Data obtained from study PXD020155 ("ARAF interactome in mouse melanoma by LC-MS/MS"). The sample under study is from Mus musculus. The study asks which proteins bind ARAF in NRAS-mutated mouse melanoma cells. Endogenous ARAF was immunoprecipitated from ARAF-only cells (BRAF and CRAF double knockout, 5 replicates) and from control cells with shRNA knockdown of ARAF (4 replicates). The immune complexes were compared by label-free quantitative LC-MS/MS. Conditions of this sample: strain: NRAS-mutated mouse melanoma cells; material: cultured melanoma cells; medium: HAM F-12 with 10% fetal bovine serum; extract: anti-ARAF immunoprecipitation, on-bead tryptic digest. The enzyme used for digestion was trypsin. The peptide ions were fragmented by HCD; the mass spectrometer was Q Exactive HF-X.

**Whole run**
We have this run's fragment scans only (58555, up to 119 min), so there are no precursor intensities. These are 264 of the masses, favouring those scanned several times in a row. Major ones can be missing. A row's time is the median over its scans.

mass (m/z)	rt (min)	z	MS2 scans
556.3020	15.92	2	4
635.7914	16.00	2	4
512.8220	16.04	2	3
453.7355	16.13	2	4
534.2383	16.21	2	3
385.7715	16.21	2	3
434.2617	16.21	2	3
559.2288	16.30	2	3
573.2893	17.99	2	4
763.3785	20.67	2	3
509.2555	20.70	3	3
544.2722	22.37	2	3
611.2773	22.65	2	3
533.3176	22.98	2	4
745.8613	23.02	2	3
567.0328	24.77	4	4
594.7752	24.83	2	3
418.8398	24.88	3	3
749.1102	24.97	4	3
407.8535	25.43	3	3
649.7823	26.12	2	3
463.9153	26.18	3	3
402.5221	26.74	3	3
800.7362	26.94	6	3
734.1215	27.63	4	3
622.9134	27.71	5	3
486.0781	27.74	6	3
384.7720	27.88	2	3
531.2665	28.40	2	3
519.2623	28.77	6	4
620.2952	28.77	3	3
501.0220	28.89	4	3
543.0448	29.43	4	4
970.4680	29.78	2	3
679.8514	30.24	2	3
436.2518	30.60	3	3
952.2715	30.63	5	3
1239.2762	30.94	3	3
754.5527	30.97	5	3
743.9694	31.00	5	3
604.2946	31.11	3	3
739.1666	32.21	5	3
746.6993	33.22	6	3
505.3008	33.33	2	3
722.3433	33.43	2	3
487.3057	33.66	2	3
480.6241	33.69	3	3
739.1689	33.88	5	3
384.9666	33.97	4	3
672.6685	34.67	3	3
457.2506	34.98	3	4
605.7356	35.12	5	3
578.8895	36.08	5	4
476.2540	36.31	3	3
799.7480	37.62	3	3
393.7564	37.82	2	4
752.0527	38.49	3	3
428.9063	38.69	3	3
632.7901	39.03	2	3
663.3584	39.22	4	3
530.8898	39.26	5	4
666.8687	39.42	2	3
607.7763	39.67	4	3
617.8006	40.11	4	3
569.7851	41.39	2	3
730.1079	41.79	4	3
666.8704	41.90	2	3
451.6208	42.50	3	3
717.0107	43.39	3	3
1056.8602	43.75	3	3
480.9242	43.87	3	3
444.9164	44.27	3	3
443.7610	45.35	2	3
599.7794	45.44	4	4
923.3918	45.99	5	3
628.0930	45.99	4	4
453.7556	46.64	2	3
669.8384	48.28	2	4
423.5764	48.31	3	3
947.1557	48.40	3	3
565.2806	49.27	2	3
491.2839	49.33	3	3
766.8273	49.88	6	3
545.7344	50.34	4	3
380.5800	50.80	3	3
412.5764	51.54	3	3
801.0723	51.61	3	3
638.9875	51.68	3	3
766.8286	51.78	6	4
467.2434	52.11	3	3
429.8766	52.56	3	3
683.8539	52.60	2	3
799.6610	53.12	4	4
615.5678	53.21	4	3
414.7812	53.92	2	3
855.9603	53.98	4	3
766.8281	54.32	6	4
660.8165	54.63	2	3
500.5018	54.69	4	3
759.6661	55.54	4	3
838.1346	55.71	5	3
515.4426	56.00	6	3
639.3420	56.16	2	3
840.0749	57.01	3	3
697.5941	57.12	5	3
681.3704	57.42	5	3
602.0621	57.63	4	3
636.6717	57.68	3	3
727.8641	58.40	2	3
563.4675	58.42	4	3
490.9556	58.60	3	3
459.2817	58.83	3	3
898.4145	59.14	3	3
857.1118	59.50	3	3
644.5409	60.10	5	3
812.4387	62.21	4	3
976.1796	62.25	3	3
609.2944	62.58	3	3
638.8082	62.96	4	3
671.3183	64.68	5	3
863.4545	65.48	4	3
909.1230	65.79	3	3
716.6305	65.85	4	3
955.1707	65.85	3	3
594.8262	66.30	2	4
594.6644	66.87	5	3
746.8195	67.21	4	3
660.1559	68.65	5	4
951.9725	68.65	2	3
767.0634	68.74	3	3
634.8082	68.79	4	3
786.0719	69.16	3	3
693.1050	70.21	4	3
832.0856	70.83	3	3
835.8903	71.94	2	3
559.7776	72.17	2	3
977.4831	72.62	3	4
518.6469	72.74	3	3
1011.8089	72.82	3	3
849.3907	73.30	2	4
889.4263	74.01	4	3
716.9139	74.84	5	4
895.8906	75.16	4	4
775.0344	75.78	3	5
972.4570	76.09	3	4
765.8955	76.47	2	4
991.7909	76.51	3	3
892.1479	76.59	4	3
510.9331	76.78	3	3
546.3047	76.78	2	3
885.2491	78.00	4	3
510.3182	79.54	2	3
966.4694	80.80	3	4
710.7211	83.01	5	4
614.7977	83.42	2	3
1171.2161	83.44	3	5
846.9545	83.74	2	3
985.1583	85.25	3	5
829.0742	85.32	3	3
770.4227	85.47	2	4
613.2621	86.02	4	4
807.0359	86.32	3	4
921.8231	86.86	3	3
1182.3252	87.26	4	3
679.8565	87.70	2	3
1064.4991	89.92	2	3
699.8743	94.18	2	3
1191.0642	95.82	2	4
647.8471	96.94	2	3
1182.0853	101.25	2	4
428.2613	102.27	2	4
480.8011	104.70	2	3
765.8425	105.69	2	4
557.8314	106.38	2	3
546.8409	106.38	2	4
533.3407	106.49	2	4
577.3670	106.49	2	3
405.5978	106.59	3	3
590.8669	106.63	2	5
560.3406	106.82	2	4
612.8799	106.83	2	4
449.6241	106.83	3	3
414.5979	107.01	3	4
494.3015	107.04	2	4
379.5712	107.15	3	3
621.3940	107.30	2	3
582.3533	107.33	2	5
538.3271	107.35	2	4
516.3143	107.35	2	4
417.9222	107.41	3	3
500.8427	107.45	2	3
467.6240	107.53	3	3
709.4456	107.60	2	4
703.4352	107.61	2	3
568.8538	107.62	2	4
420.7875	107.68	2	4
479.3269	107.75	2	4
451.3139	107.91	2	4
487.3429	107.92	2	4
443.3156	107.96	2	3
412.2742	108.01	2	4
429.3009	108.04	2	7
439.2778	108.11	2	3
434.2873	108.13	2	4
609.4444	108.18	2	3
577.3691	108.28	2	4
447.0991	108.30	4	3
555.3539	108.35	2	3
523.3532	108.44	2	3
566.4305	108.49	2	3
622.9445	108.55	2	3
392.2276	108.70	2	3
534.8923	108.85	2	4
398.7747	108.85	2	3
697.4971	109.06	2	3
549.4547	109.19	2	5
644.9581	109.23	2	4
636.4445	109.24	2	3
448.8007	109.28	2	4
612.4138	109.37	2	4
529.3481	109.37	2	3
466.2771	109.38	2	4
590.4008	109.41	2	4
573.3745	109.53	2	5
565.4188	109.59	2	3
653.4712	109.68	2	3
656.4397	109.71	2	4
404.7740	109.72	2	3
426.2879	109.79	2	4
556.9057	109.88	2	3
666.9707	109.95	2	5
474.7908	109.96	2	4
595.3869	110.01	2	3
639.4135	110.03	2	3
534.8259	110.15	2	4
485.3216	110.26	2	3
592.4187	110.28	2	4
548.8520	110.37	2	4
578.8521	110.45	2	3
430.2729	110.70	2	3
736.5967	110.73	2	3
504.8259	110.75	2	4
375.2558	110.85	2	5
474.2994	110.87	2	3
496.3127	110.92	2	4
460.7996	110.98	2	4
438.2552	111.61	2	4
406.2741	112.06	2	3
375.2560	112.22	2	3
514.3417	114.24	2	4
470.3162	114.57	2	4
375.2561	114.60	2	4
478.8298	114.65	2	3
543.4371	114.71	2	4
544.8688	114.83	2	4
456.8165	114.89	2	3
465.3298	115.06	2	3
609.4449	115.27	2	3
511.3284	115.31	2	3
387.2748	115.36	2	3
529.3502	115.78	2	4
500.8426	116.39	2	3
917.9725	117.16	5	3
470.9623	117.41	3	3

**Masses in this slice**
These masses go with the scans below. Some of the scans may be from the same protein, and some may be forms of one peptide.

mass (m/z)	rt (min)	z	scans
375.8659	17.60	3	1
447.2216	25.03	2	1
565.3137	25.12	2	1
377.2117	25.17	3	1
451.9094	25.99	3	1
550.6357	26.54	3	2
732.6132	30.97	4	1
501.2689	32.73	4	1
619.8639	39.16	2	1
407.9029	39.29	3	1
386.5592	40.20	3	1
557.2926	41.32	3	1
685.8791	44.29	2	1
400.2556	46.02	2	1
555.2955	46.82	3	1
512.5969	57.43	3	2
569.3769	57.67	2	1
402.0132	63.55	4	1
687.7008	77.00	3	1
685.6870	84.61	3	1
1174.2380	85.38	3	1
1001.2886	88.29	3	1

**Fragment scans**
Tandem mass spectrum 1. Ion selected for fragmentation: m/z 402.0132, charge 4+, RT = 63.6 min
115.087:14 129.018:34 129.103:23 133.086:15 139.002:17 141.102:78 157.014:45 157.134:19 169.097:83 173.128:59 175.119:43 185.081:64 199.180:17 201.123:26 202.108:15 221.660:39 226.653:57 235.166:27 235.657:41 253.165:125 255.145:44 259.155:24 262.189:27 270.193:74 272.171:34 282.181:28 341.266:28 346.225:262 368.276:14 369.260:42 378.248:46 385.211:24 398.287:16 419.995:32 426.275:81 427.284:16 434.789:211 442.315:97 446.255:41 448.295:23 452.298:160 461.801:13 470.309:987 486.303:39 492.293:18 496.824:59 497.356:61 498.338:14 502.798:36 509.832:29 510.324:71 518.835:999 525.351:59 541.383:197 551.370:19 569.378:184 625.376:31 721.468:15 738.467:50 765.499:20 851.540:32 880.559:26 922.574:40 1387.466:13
Fragment annotation: 175.12 [y1], 272.17 [y2], 486.30 [y4], 378.25 [y6^2+], 434.79 [y7^2+], 518.84 [y9^2+], 346.23 [y9^3+], 270.19 [b2], 369.26 [b3], 470.31 [b4], 235.66 [b4^2+], 569.38 [b5], 255.15 [y2-NH3], 625.38 [y5-NH3], 738.47 [y6-NH3], 851.54 [y7-NH3], 426.28 [y7-NH3^2+], 922.57 [y8-NH3], 509.83 [y9-H2O^2+], 510.32 [y9-NH3^2+], 253.17 [b2-NH3], 452.30 [b4-H2O], 226.65 [b4-H2O^2+], 551.37 [b5-H2O], 341.27 [a3], 442.32 [a4], 541.38 [a5], 141.10 [int PA-CO], 169.10 [int PA], 173.13 [int VT-CO], 201.12 [int VT], 282.18 [int PAL]
Sequences that fit:
* IRVTVPALLRLTPR	confident, 99%
Protein: N-acyl-aromatic-L-amino acid amidohydrolase (carboxylate-forming) (Acy3, Q91XE4)

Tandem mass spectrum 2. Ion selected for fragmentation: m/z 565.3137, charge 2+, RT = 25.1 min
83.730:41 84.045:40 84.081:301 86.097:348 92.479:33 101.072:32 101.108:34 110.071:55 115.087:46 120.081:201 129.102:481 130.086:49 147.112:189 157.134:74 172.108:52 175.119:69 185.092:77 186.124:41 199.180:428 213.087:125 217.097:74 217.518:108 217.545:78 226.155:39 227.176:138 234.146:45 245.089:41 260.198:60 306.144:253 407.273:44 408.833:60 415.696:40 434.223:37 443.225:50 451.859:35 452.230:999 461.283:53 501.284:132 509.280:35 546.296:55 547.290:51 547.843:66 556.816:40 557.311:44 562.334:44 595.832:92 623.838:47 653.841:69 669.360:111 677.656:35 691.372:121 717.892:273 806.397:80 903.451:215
Fragment annotation: 147.11 [y1], 461.28 [y4], 562.33 [y5], 691.37 [y6], 806.40 [y7], 903.45 [y8], 452.23 [y8^2+], 227.18 [b2], 129.10 [y1-H2O], 130.09 [y1-NH3], 443.23 [y8-H2O^2+], 199.18 [a2], 185.09 [int PD-CO], 213.09 [int PD], 84.05 [immonium E-H2O], 84.08 [immonium K-NH3], 86.10 [immonium L/I], 101.11 [immonium K]
Sequences that fit:
* LLPDETGRTK	confident, 99%
Protein: Coilin (Coil, Q5SU73)

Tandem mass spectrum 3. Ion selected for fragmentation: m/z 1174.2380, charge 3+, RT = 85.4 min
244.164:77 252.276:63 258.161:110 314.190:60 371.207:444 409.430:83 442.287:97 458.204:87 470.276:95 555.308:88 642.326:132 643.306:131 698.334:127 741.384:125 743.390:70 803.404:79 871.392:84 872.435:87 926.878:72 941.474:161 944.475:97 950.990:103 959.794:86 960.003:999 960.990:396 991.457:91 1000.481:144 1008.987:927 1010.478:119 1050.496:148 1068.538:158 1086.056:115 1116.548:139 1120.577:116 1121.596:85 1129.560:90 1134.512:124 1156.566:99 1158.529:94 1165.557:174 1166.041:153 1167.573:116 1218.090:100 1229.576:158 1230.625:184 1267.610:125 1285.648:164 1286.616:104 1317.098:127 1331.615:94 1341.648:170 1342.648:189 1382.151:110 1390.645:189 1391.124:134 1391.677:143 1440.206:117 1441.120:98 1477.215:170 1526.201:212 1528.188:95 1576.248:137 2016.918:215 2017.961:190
Fragment annotation: 1285.65 [y11], 1008.99 [y17^2+], 1165.56 [y20^2+], 1390.65 [y24^2+], 1440.21 [y25^2+], 1526.20 [y27^2+], 371.21 [b3], 470.28 [b4], 642.33 [b6], 741.38 [b7], 1267.61 [y11-H2O], 960.00 [y17-H3PO4^2+], 1000.48 [y17-NH3^2+], 1116.55 [y20-H3PO4^2+], 1156.57 [y20-H2O^2+], 1341.65 [y24-H3PO4^2+], 1382.15 [y24-NH3^2+], 1477.22 [y27-H3PO4^2+], 1158.53 [b21-NH3^2+], 458.20 [int WVGD]
Sequences that fit:
* LAWVGDVFTTTPTDPRPLTS(ph)PLRQAADEEEK	possible, 55%
Protein: Protein PRRC2A (Prrc2a, Q7TSC1), if the peptide is right

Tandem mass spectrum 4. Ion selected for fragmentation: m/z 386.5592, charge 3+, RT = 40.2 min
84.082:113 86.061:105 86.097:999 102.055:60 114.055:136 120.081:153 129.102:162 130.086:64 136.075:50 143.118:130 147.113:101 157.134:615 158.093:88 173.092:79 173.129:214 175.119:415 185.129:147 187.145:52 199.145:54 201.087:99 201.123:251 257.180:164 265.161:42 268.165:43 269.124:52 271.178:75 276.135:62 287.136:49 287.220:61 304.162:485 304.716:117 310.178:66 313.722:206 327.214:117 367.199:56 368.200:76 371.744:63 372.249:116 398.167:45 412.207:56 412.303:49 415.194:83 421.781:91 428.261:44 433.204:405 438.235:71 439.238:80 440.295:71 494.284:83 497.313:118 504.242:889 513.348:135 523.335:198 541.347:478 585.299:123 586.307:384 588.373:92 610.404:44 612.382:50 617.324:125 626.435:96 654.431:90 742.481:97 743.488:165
Fragment annotation: 175.12 [y1], 304.16 [y2], 433.20 [y3], 504.24 [y4], 617.32 [y5], 494.28 [y8^2+], 327.21 [b3], 440.30 [b4], 541.35 [b5], 271.18 [b5^2+], 654.43 [b6], 158.09 [y1-NH3], 287.14 [y2-NH3], 415.19 [y3-H2O], 523.34 [b5-H2O], 143.12 [a2], 412.30 [a4], 513.35 [a5], 626.44 [a6], 157.13 [int IA-CO], 173.09 [int AE-CO], 185.13 [int IA], 201.09 [int AE], 86.10 [immonium L/I], 102.06 [immonium E]
Sequences that fit:
* GIRLTIAEER	confident, 99%
Protein: Small ribosomal subunit protein eS4 (Rps4x, P62702)

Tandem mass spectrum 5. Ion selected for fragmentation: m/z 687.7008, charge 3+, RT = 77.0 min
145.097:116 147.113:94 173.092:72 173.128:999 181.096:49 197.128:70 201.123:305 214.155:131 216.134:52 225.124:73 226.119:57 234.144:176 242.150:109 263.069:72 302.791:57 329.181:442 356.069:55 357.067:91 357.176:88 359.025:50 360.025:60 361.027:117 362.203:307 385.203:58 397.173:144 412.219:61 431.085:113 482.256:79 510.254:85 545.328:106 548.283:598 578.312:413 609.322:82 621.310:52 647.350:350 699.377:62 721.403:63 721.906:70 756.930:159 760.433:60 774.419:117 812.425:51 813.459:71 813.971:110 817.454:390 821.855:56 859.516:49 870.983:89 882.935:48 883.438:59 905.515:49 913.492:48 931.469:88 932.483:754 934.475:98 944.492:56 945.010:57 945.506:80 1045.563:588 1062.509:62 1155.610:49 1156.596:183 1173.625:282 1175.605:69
Fragment annotation: nothing assigned
Sequences that fit: unidentified

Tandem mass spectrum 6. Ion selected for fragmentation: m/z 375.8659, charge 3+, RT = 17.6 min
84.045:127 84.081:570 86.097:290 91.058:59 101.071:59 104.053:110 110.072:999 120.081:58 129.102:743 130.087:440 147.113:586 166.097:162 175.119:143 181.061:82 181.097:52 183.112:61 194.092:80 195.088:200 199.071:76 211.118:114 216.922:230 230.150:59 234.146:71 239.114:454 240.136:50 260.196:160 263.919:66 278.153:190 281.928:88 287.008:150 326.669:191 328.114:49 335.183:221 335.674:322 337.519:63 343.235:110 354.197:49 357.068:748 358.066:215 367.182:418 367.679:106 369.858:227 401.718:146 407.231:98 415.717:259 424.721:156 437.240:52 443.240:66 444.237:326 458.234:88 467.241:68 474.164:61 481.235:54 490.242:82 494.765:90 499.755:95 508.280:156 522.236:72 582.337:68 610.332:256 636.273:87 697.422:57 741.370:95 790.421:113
Fragment annotation: 147.11 [y1], 278.15 [y2], 790.42 [y7], 444.24 [y8^2+], 494.77 [y9^2+], 239.11 [b2], 424.72 [b8^2+], 490.24 [b9^2+], 129.10 [y1-H2O], 130.09 [y1-NH3], 415.72 [b8-H2O^2+], 481.24 [b9-H2O^2+], 211.12 [a2], 369.86 [p-H2O^3+], 610.33 [int PAVRGE], 84.05 [immonium E-H2O], 84.08 [immonium K-NH3], 104.05 [immonium M], 110.07 [immonium H]
Sequences that fit:
* HTPAVRGEMK	confident, 99%
Protein: La-related protein 1 (Larp1, Q6ZQ58)

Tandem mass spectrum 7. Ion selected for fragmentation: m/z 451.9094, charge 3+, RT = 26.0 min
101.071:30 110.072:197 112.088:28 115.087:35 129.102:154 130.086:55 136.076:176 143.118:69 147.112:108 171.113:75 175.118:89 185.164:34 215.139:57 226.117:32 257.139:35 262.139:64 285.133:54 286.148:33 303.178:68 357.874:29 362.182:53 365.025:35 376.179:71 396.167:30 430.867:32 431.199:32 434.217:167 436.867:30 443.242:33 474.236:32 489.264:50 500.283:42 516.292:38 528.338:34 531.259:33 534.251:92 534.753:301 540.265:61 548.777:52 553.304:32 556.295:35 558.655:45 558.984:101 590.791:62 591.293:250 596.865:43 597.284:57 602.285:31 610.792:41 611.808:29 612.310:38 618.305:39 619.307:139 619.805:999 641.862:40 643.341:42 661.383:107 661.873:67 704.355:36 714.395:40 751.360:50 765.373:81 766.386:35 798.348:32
Fragment annotation: 147.11 [y1], 262.14 [y2], 489.26 [y4], 643.34 [y6], 556.30 [y10^2+], 500.28 [b4], 129.10 [y1-H2O], 130.09 [y1-NH3], 611.81 [y11-H2O^2+], 612.31 [y11-NH3^2+], 215.14 [a2], 112.09 [immonium R-NH3]
Sequences that fit:
* LERTPNGPNIDK	probable, 90%
Protein: Heat shock protein 105 kDa (Hsph1, Q61699)

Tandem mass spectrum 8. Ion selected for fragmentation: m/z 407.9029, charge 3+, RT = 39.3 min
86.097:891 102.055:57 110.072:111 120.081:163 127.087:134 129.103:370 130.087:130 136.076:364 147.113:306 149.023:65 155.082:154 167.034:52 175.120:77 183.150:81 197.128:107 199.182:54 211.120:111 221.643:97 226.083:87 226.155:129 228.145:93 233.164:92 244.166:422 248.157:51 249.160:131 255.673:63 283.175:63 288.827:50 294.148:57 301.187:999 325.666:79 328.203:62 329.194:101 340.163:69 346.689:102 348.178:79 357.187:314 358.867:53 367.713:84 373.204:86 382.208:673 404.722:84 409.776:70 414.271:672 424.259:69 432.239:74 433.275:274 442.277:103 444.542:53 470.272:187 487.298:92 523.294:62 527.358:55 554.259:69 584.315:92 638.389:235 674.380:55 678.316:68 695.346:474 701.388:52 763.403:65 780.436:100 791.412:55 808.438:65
Fragment annotation: 147.11 [y1], 244.17 [y2], 301.19 [y3], 414.27 [y4], 527.36 [y5], 638.39 [y6], 228.15 [b2], 357.19 [b3], 470.27 [b4], 584.32 [b5], 695.35 [b6], 348.18 [b6^2+], 808.44 [b7], 404.72 [b7^2+], 129.10 [y1-H2O], 130.09 [y1-NH3], 226.16 [y2-H2O], 283.18 [y3-H2O], 211.12 [b2-NH3], 340.16 [b3-NH3], 678.32 [b6-NH3], 791.41 [b7-NH3], 329.19 [a3], 442.28 [a4], 780.44 [a7], 127.09 [int GP-CO], 155.08 [int GP], 226.08 [int NQ(-nh3)], 86.10 [immonium L/I], 102.06 [immonium E]
Sequences that fit:
* ARELNQ(-nh3)LLGPK	likely, 70%
* ARELN(-nh3)QLLGPK	unlikely, 20%
Protein: N-acyl-aromatic-L-amino acid amidohydrolase (carboxylate-forming) (Acy3, Q91XE4)

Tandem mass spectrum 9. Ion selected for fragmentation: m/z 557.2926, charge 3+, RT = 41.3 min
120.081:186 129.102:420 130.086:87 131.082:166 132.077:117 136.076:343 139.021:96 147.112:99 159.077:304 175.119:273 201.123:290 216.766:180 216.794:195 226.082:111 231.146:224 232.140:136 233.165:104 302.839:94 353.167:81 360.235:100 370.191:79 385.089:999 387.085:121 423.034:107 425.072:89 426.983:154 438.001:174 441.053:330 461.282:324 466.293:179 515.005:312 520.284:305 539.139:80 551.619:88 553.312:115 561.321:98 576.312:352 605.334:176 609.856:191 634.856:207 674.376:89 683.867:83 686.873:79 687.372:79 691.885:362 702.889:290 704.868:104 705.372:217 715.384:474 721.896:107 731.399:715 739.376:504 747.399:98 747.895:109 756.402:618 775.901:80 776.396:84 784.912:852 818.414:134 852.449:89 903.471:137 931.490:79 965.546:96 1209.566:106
Fragment annotation: 175.12 [y1], 232.14 [y2], 360.24 [y3], 461.28 [y4], 231.15 [y4^2+], 576.31 [y5], 739.38 [y6], 370.19 [y6^2+], 852.45 [y7], 965.55 [y8], 561.32 [y9^2+], 634.86 [y10^2+], 691.89 [y11^2+], 756.40 [y12^2+], 784.91 [y13^2+], 159.08 [b2], 353.17 [b6^2+], 818.41 [b7], 931.49 [b8], 1209.57 [b10], 747.40 [y12-H2O^2+], 747.90 [y12-NH3^2+], 775.90 [y13-H2O^2+], 776.40 [y13-NH3^2+], 131.08 [a2], 551.62 [p-NH3^3+], 120.08 [immonium F], 136.08 [immonium Y]
Sequences that fit:
* TGENFRLIYDTKGR	confident, 99%
Protein: Small ribosomal subunit protein eS4 (Rps4x, P62702)

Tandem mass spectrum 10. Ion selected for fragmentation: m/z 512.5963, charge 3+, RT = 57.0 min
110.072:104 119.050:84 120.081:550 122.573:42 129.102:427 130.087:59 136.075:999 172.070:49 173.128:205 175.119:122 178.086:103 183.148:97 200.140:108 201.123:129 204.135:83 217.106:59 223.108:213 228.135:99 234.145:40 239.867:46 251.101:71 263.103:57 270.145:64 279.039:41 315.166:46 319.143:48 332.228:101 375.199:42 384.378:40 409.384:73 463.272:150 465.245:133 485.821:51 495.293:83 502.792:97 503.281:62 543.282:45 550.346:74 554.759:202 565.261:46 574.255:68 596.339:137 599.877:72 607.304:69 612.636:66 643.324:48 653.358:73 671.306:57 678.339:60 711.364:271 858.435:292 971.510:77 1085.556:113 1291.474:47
Fragment annotation: 204.14 [y2], 332.23 [y3], 495.29 [y4], 596.34 [y5], 711.36 [y6], 858.44 [y7], 971.51 [y8], 1085.56 [y9], 543.28 [y9^2+], 251.10 [b2], 565.26 [b5], 678.34 [b6], 129.10 [y1-H2O], 130.09 [y1-NH3], 223.11 [a2], 173.13 [int SL-CO], 200.14 [int LN-CO], 201.12 [int SL], 228.14 [int LN], 263.10 [int FD], 315.17 [int SLN], 375.20 [int NLF], 120.08 [immonium F], 136.08 [immonium Y]
Sequences that fit:
* YSSLNLFDTYKGK	confident, 99%
Protein: Protein PRRC2A (Prrc2a, Q7TSC1)

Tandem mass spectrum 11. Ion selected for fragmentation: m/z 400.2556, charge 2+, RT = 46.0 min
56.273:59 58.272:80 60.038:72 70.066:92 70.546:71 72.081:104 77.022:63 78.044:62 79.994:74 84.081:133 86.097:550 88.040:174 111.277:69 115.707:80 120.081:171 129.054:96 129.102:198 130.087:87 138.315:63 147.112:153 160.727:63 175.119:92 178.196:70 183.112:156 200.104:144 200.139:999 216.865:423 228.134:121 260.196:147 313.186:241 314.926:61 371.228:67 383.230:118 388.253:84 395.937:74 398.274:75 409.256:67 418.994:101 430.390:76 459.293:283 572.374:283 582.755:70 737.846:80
Fragment annotation: 147.11 [y1], 260.20 [y2], 388.25 [y3], 459.29 [y4], 572.37 [y5], 228.13 [b2], 129.10 [y1-H2O], 130.09 [y1-NH3], 371.23 [y3-NH3], 200.14 [a2], 200.10 [int AQ], 313.19 [int LAQ], 84.08 [immonium K-NH3], 86.10 [immonium L/I]
Sequences that fit:
* NLLAQIK	confident, 98%
Protein: Histone acetyltransferase KAT2A (Kat2a, Q9JHD2)

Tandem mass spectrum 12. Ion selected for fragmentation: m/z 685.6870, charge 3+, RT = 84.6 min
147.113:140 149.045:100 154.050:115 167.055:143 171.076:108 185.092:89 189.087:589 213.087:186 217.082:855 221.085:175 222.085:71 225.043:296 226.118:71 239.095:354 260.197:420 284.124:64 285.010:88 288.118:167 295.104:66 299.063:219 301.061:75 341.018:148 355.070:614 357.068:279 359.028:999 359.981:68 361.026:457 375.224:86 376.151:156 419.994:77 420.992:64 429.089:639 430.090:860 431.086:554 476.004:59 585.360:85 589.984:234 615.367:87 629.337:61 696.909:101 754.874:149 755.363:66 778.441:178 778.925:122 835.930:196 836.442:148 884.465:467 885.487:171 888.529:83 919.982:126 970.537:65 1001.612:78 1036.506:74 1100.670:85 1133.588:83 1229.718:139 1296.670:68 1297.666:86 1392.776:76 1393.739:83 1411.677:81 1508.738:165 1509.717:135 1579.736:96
Fragment annotation: 147.11 [y1], 260.20 [y2], 375.22 [y3], 585.36 [y5], 888.53 [y7], 1001.61 [y8], 1100.67 [y9], 1229.72 [y10], 615.37 [y10^2+], 1392.78 [y11], 696.91 [y11^2+], 778.44 [y12^2+], 835.93 [y13^2+], 884.47 [y14^2+], 589.98 [y14^3+], 919.98 [y15^2+], 217.08 [b2], 288.12 [b3], 189.09 [a2], 284.12 [int APD], 376.15 [int PDY]
Sequences that fit:
* SEAPDYYEVIRFPIDLK	confident, 99%
Protein: Histone acetyltransferase KAT2A (Kat2a, Q9JHD2)

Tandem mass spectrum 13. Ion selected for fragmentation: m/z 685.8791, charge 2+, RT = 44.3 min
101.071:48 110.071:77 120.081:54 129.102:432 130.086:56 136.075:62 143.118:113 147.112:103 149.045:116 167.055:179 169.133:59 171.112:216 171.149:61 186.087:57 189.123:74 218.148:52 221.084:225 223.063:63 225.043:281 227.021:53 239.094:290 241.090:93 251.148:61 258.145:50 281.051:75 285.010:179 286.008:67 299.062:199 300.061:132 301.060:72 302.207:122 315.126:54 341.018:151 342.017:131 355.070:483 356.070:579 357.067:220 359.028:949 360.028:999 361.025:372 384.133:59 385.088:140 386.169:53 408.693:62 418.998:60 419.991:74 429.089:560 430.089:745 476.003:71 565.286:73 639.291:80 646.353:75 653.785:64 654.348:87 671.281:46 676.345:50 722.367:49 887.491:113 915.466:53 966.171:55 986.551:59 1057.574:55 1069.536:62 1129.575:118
Fragment annotation: 147.11 [y1], 218.15 [y2], 676.35 [y6], 1129.58 [y10], 565.29 [y10^2+], 129.10 [y1-H2O], 130.09 [y1-NH3]
Sequences that fit:
* KLPENLTLEDAK	probable, 90%
Protein: Histone acetyltransferase KAT2A (Kat2a, Q9JHD2)

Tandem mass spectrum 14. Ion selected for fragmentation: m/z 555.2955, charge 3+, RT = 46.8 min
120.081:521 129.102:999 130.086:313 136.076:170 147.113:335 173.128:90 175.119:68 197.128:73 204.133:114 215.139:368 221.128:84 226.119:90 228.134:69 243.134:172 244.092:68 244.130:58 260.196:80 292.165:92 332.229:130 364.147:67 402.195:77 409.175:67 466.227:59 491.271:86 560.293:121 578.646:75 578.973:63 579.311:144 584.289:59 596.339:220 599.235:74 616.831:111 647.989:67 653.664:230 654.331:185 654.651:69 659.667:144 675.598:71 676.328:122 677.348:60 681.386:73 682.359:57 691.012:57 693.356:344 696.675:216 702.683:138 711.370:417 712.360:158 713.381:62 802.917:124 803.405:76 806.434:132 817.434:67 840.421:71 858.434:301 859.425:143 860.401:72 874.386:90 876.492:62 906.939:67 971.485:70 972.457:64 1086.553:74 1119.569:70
Against scan 10, this peptide measures about 128.10 Da heavier. Shared peaks include that scan's y2, y3, y5, y6 and y7. Moved by the same mass: that scan's b5 to 693.36 (b6 here), b6 to 806.43 (b7 here).
Fragment annotation: 147.11 [y1], 204.13 [y2], 332.23 [y3], 596.34 [y5], 711.37 [y6], 858.43 [y7], 292.17 [b2], 466.23 [b4], 579.31 [b5], 693.36 [b6], 806.43 [b7], 129.10 [y1-H2O], 130.09 [y1-NH3], 840.42 [y7-H2O], 676.33 [b6-NH3], 364.15 [int FDT], 402.20 [int SSLN], 120.08 [immonium F], 136.08 [immonium Y]
Sequences that fit:
* KYSSLNLFDTYKGK	confident, 99%
Protein: Protein PRRC2A (Prrc2a, Q7TSC1)

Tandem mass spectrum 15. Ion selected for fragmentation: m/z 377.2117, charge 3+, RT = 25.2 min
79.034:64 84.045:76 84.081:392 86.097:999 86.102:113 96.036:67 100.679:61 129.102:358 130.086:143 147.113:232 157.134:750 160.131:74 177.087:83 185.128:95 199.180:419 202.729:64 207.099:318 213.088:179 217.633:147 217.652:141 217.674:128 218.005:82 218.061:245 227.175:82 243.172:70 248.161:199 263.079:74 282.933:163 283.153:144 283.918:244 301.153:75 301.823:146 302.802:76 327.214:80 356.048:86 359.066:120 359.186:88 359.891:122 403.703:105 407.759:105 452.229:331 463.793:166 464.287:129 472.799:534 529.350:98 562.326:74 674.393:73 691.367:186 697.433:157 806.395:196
Same neutral mass as scan 2, at another charge and at about the same time. Recurring here: that scan's b2, y1, y5, y6, y7 and y8^2+.
Fragment annotation: 147.11 [y1], 248.16 [y2], 562.33 [y5], 691.37 [y6], 806.40 [y7], 403.70 [y7^2+], 452.23 [y8^2+], 301.82 [y8^3+], 227.18 [b2], 129.10 [y1-H2O], 130.09 [y1-NH3], 199.18 [a2], 84.05 [immonium E-H2O], 84.08 [immonium K-NH3], 86.10 [immonium L/I]
Sequences that fit:
* LLPDETGRTK	confident, 99%
Protein: Coilin (Coil, Q5SU73)

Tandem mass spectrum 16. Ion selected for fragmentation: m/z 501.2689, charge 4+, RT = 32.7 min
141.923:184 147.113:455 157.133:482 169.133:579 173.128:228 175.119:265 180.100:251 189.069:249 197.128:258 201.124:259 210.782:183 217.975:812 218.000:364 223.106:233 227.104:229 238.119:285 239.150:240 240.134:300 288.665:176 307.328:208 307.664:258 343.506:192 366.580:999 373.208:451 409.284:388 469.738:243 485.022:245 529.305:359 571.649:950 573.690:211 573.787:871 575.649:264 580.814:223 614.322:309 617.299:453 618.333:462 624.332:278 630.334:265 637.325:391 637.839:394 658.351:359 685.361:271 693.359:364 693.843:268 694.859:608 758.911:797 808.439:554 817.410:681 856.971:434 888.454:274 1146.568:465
Fragment annotation: 147.11 [y1], 529.31 [y4], 658.35 [y5], 694.86 [y11^2+], 758.91 [y12^2+], 808.44 [y13^2+], 856.97 [y14^2+], 571.65 [y14^3+], 624.33 [y16^3+], 189.07 [b2], 614.32 [b6], 307.66 [b6^2+], 637.33 [b11^2+]
Sequences that fit:
* MGTPVKVRFQEAEERPK	confident, 99%
Protein: Heat shock protein 105 kDa (Hsph1, Q61699)

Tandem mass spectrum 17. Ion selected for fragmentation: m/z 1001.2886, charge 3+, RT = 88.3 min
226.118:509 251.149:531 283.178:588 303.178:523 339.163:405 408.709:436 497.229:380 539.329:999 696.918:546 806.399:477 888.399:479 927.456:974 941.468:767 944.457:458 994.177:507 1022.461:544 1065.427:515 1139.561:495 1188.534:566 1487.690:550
Fragment annotation: nothing assigned
Sequences that fit: not identified

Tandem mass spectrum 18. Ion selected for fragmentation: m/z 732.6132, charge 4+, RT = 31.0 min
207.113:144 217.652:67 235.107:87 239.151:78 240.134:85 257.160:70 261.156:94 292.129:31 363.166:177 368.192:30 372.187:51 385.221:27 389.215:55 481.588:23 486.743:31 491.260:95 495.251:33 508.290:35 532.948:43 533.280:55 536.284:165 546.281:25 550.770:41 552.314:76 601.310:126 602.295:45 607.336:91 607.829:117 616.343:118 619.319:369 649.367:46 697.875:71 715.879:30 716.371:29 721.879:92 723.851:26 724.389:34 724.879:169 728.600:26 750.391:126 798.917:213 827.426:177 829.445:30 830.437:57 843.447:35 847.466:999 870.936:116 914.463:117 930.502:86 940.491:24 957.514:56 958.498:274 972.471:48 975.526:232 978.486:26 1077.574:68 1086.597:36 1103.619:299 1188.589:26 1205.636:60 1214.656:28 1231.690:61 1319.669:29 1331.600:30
Fragment annotation: 495.25 [y8^2+], 721.88 [y12^2+], 481.59 [y12^3+], 750.39 [y13^2+], 798.92 [y14^2+], 532.95 [y14^3+], 827.43 [y15^2+], 870.94 [y16^2+], 914.46 [y17^2+], 978.49 [y18^2+], 843.45 [b8], 972.47 [b9], 486.74 [b9^2+], 550.77 [b10^2+], 1331.60 [b13], 533.28 [y14^3+ isotope]
Sequences that fit:
* AAKERESAEQSSGPGPSLRPQNSTTWR	probable, 90%
Protein: Protein PRRC2A (Prrc2a, Q7TSC1)

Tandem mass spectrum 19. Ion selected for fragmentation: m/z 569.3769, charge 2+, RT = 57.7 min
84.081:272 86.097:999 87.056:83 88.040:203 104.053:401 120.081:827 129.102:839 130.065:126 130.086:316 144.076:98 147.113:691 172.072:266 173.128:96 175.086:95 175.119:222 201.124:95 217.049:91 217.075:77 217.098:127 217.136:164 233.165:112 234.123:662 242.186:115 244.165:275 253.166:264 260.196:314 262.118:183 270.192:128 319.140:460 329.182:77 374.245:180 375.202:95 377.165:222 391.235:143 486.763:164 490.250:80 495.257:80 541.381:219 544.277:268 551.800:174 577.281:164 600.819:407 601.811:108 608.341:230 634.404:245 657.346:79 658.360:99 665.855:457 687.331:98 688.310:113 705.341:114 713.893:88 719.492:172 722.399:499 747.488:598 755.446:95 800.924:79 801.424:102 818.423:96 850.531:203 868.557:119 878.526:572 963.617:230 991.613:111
Fragment annotation: 175.12 [y1], 868.56 [y8], 270.19 [b2], 963.62 [b9], 253.17 [b2-NH3], 86.10 [immonium L/I]
Sequences that fit:
* IRVTVPALLR	unlikely, 35%
Protein: N-acyl-aromatic-L-amino acid amidohydrolase (carboxylate-forming) (Acy3, Q91XE4), if the peptide is right
Probable second peptide in the scan: IRLPPGIMIK [z=2] - 147.11 [y1], 260.20 [y2], 391.24 [y3], 634.40 [b6], 747.49 [b7], 755.45 [y7], 878.53 [b8], 991.61 [b9]

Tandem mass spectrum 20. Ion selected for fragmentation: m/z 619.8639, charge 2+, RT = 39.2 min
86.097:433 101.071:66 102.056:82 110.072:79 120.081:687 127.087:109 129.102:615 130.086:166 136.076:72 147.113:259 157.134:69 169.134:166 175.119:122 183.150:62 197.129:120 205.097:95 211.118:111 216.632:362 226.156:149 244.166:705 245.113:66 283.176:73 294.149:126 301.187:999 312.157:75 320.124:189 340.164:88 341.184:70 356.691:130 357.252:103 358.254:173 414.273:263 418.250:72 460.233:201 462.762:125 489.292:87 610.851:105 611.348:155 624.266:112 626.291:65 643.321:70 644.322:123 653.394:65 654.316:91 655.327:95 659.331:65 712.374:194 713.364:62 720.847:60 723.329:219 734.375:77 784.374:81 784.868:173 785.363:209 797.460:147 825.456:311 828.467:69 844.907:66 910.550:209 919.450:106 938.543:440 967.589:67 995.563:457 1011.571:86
Fragment annotation: 147.11 [y1], 244.17 [y2], 301.19 [y3], 414.27 [y4], 712.37 [b6], 356.69 [b6^2+], 825.46 [b7], 938.54 [b8], 995.56 [b9], 129.10 [y1-H2O], 130.09 [y1-NH3], 226.16 [y2-H2O], 283.18 [y3-H2O], 211.12 [b2-NH3], 340.16 [b3-NH3], 797.46 [a7], 910.55 [a8], 611.35 [p-NH3^2+], 86.10 [immonium L/I], 101.07 [immonium Q], 102.06 [immonium E]
Sequences that fit:
* ARELNQLLGPK	confident, 99%
Protein: N-acyl-aromatic-L-amino acid amidohydrolase (carboxylate-forming) (Acy3, Q91XE4)

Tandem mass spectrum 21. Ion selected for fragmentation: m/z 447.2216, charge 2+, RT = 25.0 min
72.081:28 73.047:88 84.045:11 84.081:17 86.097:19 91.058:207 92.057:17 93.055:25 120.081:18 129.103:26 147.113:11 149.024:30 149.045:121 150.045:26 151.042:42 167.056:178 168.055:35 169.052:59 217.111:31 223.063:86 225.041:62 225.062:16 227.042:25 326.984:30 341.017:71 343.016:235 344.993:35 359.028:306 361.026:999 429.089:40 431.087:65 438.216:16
Fragment annotation: 147.11 [y1], 129.10 [y1-H2O], 438.22 [p-H2O^2+], 72.08 [immonium V], 84.05 [immonium E-H2O], 84.08 [immonium K-NH3], 120.08 [immonium F]
Sequences that fit:
* QEVENFK	possible, 60%
Protein: La-related protein 1 (Larp1, Q6ZQ58), if the peptide is right

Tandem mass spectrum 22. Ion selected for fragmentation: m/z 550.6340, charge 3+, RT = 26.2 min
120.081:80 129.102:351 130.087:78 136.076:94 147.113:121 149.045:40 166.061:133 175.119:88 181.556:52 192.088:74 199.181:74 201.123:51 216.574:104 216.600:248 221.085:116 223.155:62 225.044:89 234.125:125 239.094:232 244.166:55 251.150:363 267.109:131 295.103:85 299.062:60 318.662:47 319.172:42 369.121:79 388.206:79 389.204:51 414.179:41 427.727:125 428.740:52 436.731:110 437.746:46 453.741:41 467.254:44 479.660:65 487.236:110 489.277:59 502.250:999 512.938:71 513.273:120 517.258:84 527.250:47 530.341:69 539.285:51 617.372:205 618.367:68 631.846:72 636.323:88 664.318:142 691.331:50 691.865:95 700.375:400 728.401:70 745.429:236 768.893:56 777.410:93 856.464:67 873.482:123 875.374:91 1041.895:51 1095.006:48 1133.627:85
Fragment annotation: 147.11 [y1], 530.34 [y4], 617.37 [y5], 745.43 [y6], 873.48 [y7], 1133.63 [y9], 631.85 [y10^2+], 700.38 [y11^2+], 467.25 [y11^3+], 768.89 [y12^2+], 512.94 [y12^3+], 251.15 [b2], 388.21 [b3], 517.26 [b4], 664.32 [b5], 777.41 [b6], 389.20 [b6^2+], 129.10 [y1-H2O], 130.09 [y1-NH3], 728.40 [y6-NH3], 856.46 [y7-NH3], 428.74 [y7-NH3^2+], 691.87 [y11-NH3^2+], 223.16 [a2], 636.32 [a5], 414.18 [int HEF], 120.08 [immonium F], 513.27 [y12^3+ isotope]
Sequences that fit:
* LHHEFLQQSLRNK	confident, 99%
Protein: Mediator of RNA polymerase II transcription subunit 23 (Med23, Q80YQ2)

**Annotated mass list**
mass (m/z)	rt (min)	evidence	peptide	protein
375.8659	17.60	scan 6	HTPAVRGEMK	Larp1
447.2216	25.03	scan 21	QEVENFK (uncertain)	Larp1, if the peptide is right
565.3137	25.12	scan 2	LLPDETGRTK	Coil
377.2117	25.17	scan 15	LLPDETGRTK	Coil
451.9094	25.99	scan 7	LERTPNGPNIDK	Hsph1
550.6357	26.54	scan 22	LHHEFLQQSLRNK	Med23
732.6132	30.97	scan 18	AAKERESAEQSSGPGPSLRPQNSTTWR	Prrc2a
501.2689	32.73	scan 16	MGTPVKVRFQEAEERPK	Hsph1
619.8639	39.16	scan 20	ARELNQLLGPK	Acy3
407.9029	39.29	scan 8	ARELNQ(-nh3)LLGPK (site uncertain)	Acy3
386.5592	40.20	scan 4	GIRLTIAEER	Rps4x
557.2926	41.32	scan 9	TGENFRLIYDTKGR	Rps4x
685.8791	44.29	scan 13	KLPENLTLEDAK	Kat2a
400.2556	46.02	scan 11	NLLAQIK	Kat2a
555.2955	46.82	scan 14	KYSSLNLFDTYKGK	Prrc2a
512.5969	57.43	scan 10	YSSLNLFDTYKGK	Prrc2a
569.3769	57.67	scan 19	IRVTVPALLR (only a guess)	Acy3, if the peptide is right
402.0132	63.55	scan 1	IRVTVPALLRLTPR	Acy3
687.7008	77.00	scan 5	unknown	-
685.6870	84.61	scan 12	SEAPDYYEVIRFPIDLK	Kat2a
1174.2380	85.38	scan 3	LAWVGDVFTTTPTDPRPLTS(ph)PLRQAADEEEK (uncertain)	Prrc2a, if the peptide is right
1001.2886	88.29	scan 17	unknown	-

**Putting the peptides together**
- Scans 1, 8 and 20: 2 peptides of N-acyl-aromatic-L-amino acid amidohydrolase (carboxylate-forming) (Acy3, Q91XE4). These scans cover residues 93-103 and 300-313 of its 318 residues. Scan 19 may belong here too.
- Scans 4 and 9: 2 peptides of Small ribosomal subunit protein eS4 (Rps4x, P62702). These scans cover residues 95-108 and 243-252 of its 263 residues.
- Scans 7 and 16: 2 peptides of Heat shock protein 105 kDa (Hsph1, Q61699). These scans cover residues 699-715 and 813-824 of its 858 residues.
- Scans 10, 14 and 18: 3 peptides of Protein PRRC2A (Prrc2a, Q7TSC1). These scans cover residues 16-29 and 182-208 of its 2158 residues. Scan 3 may belong here too.
- Scans 11, 12 and 13: 3 peptides of Histone acetyltransferase KAT2A (Kat2a, Q9JHD2). These scans cover residues 428-439, 732-738 and 753-769 of its 830 residues.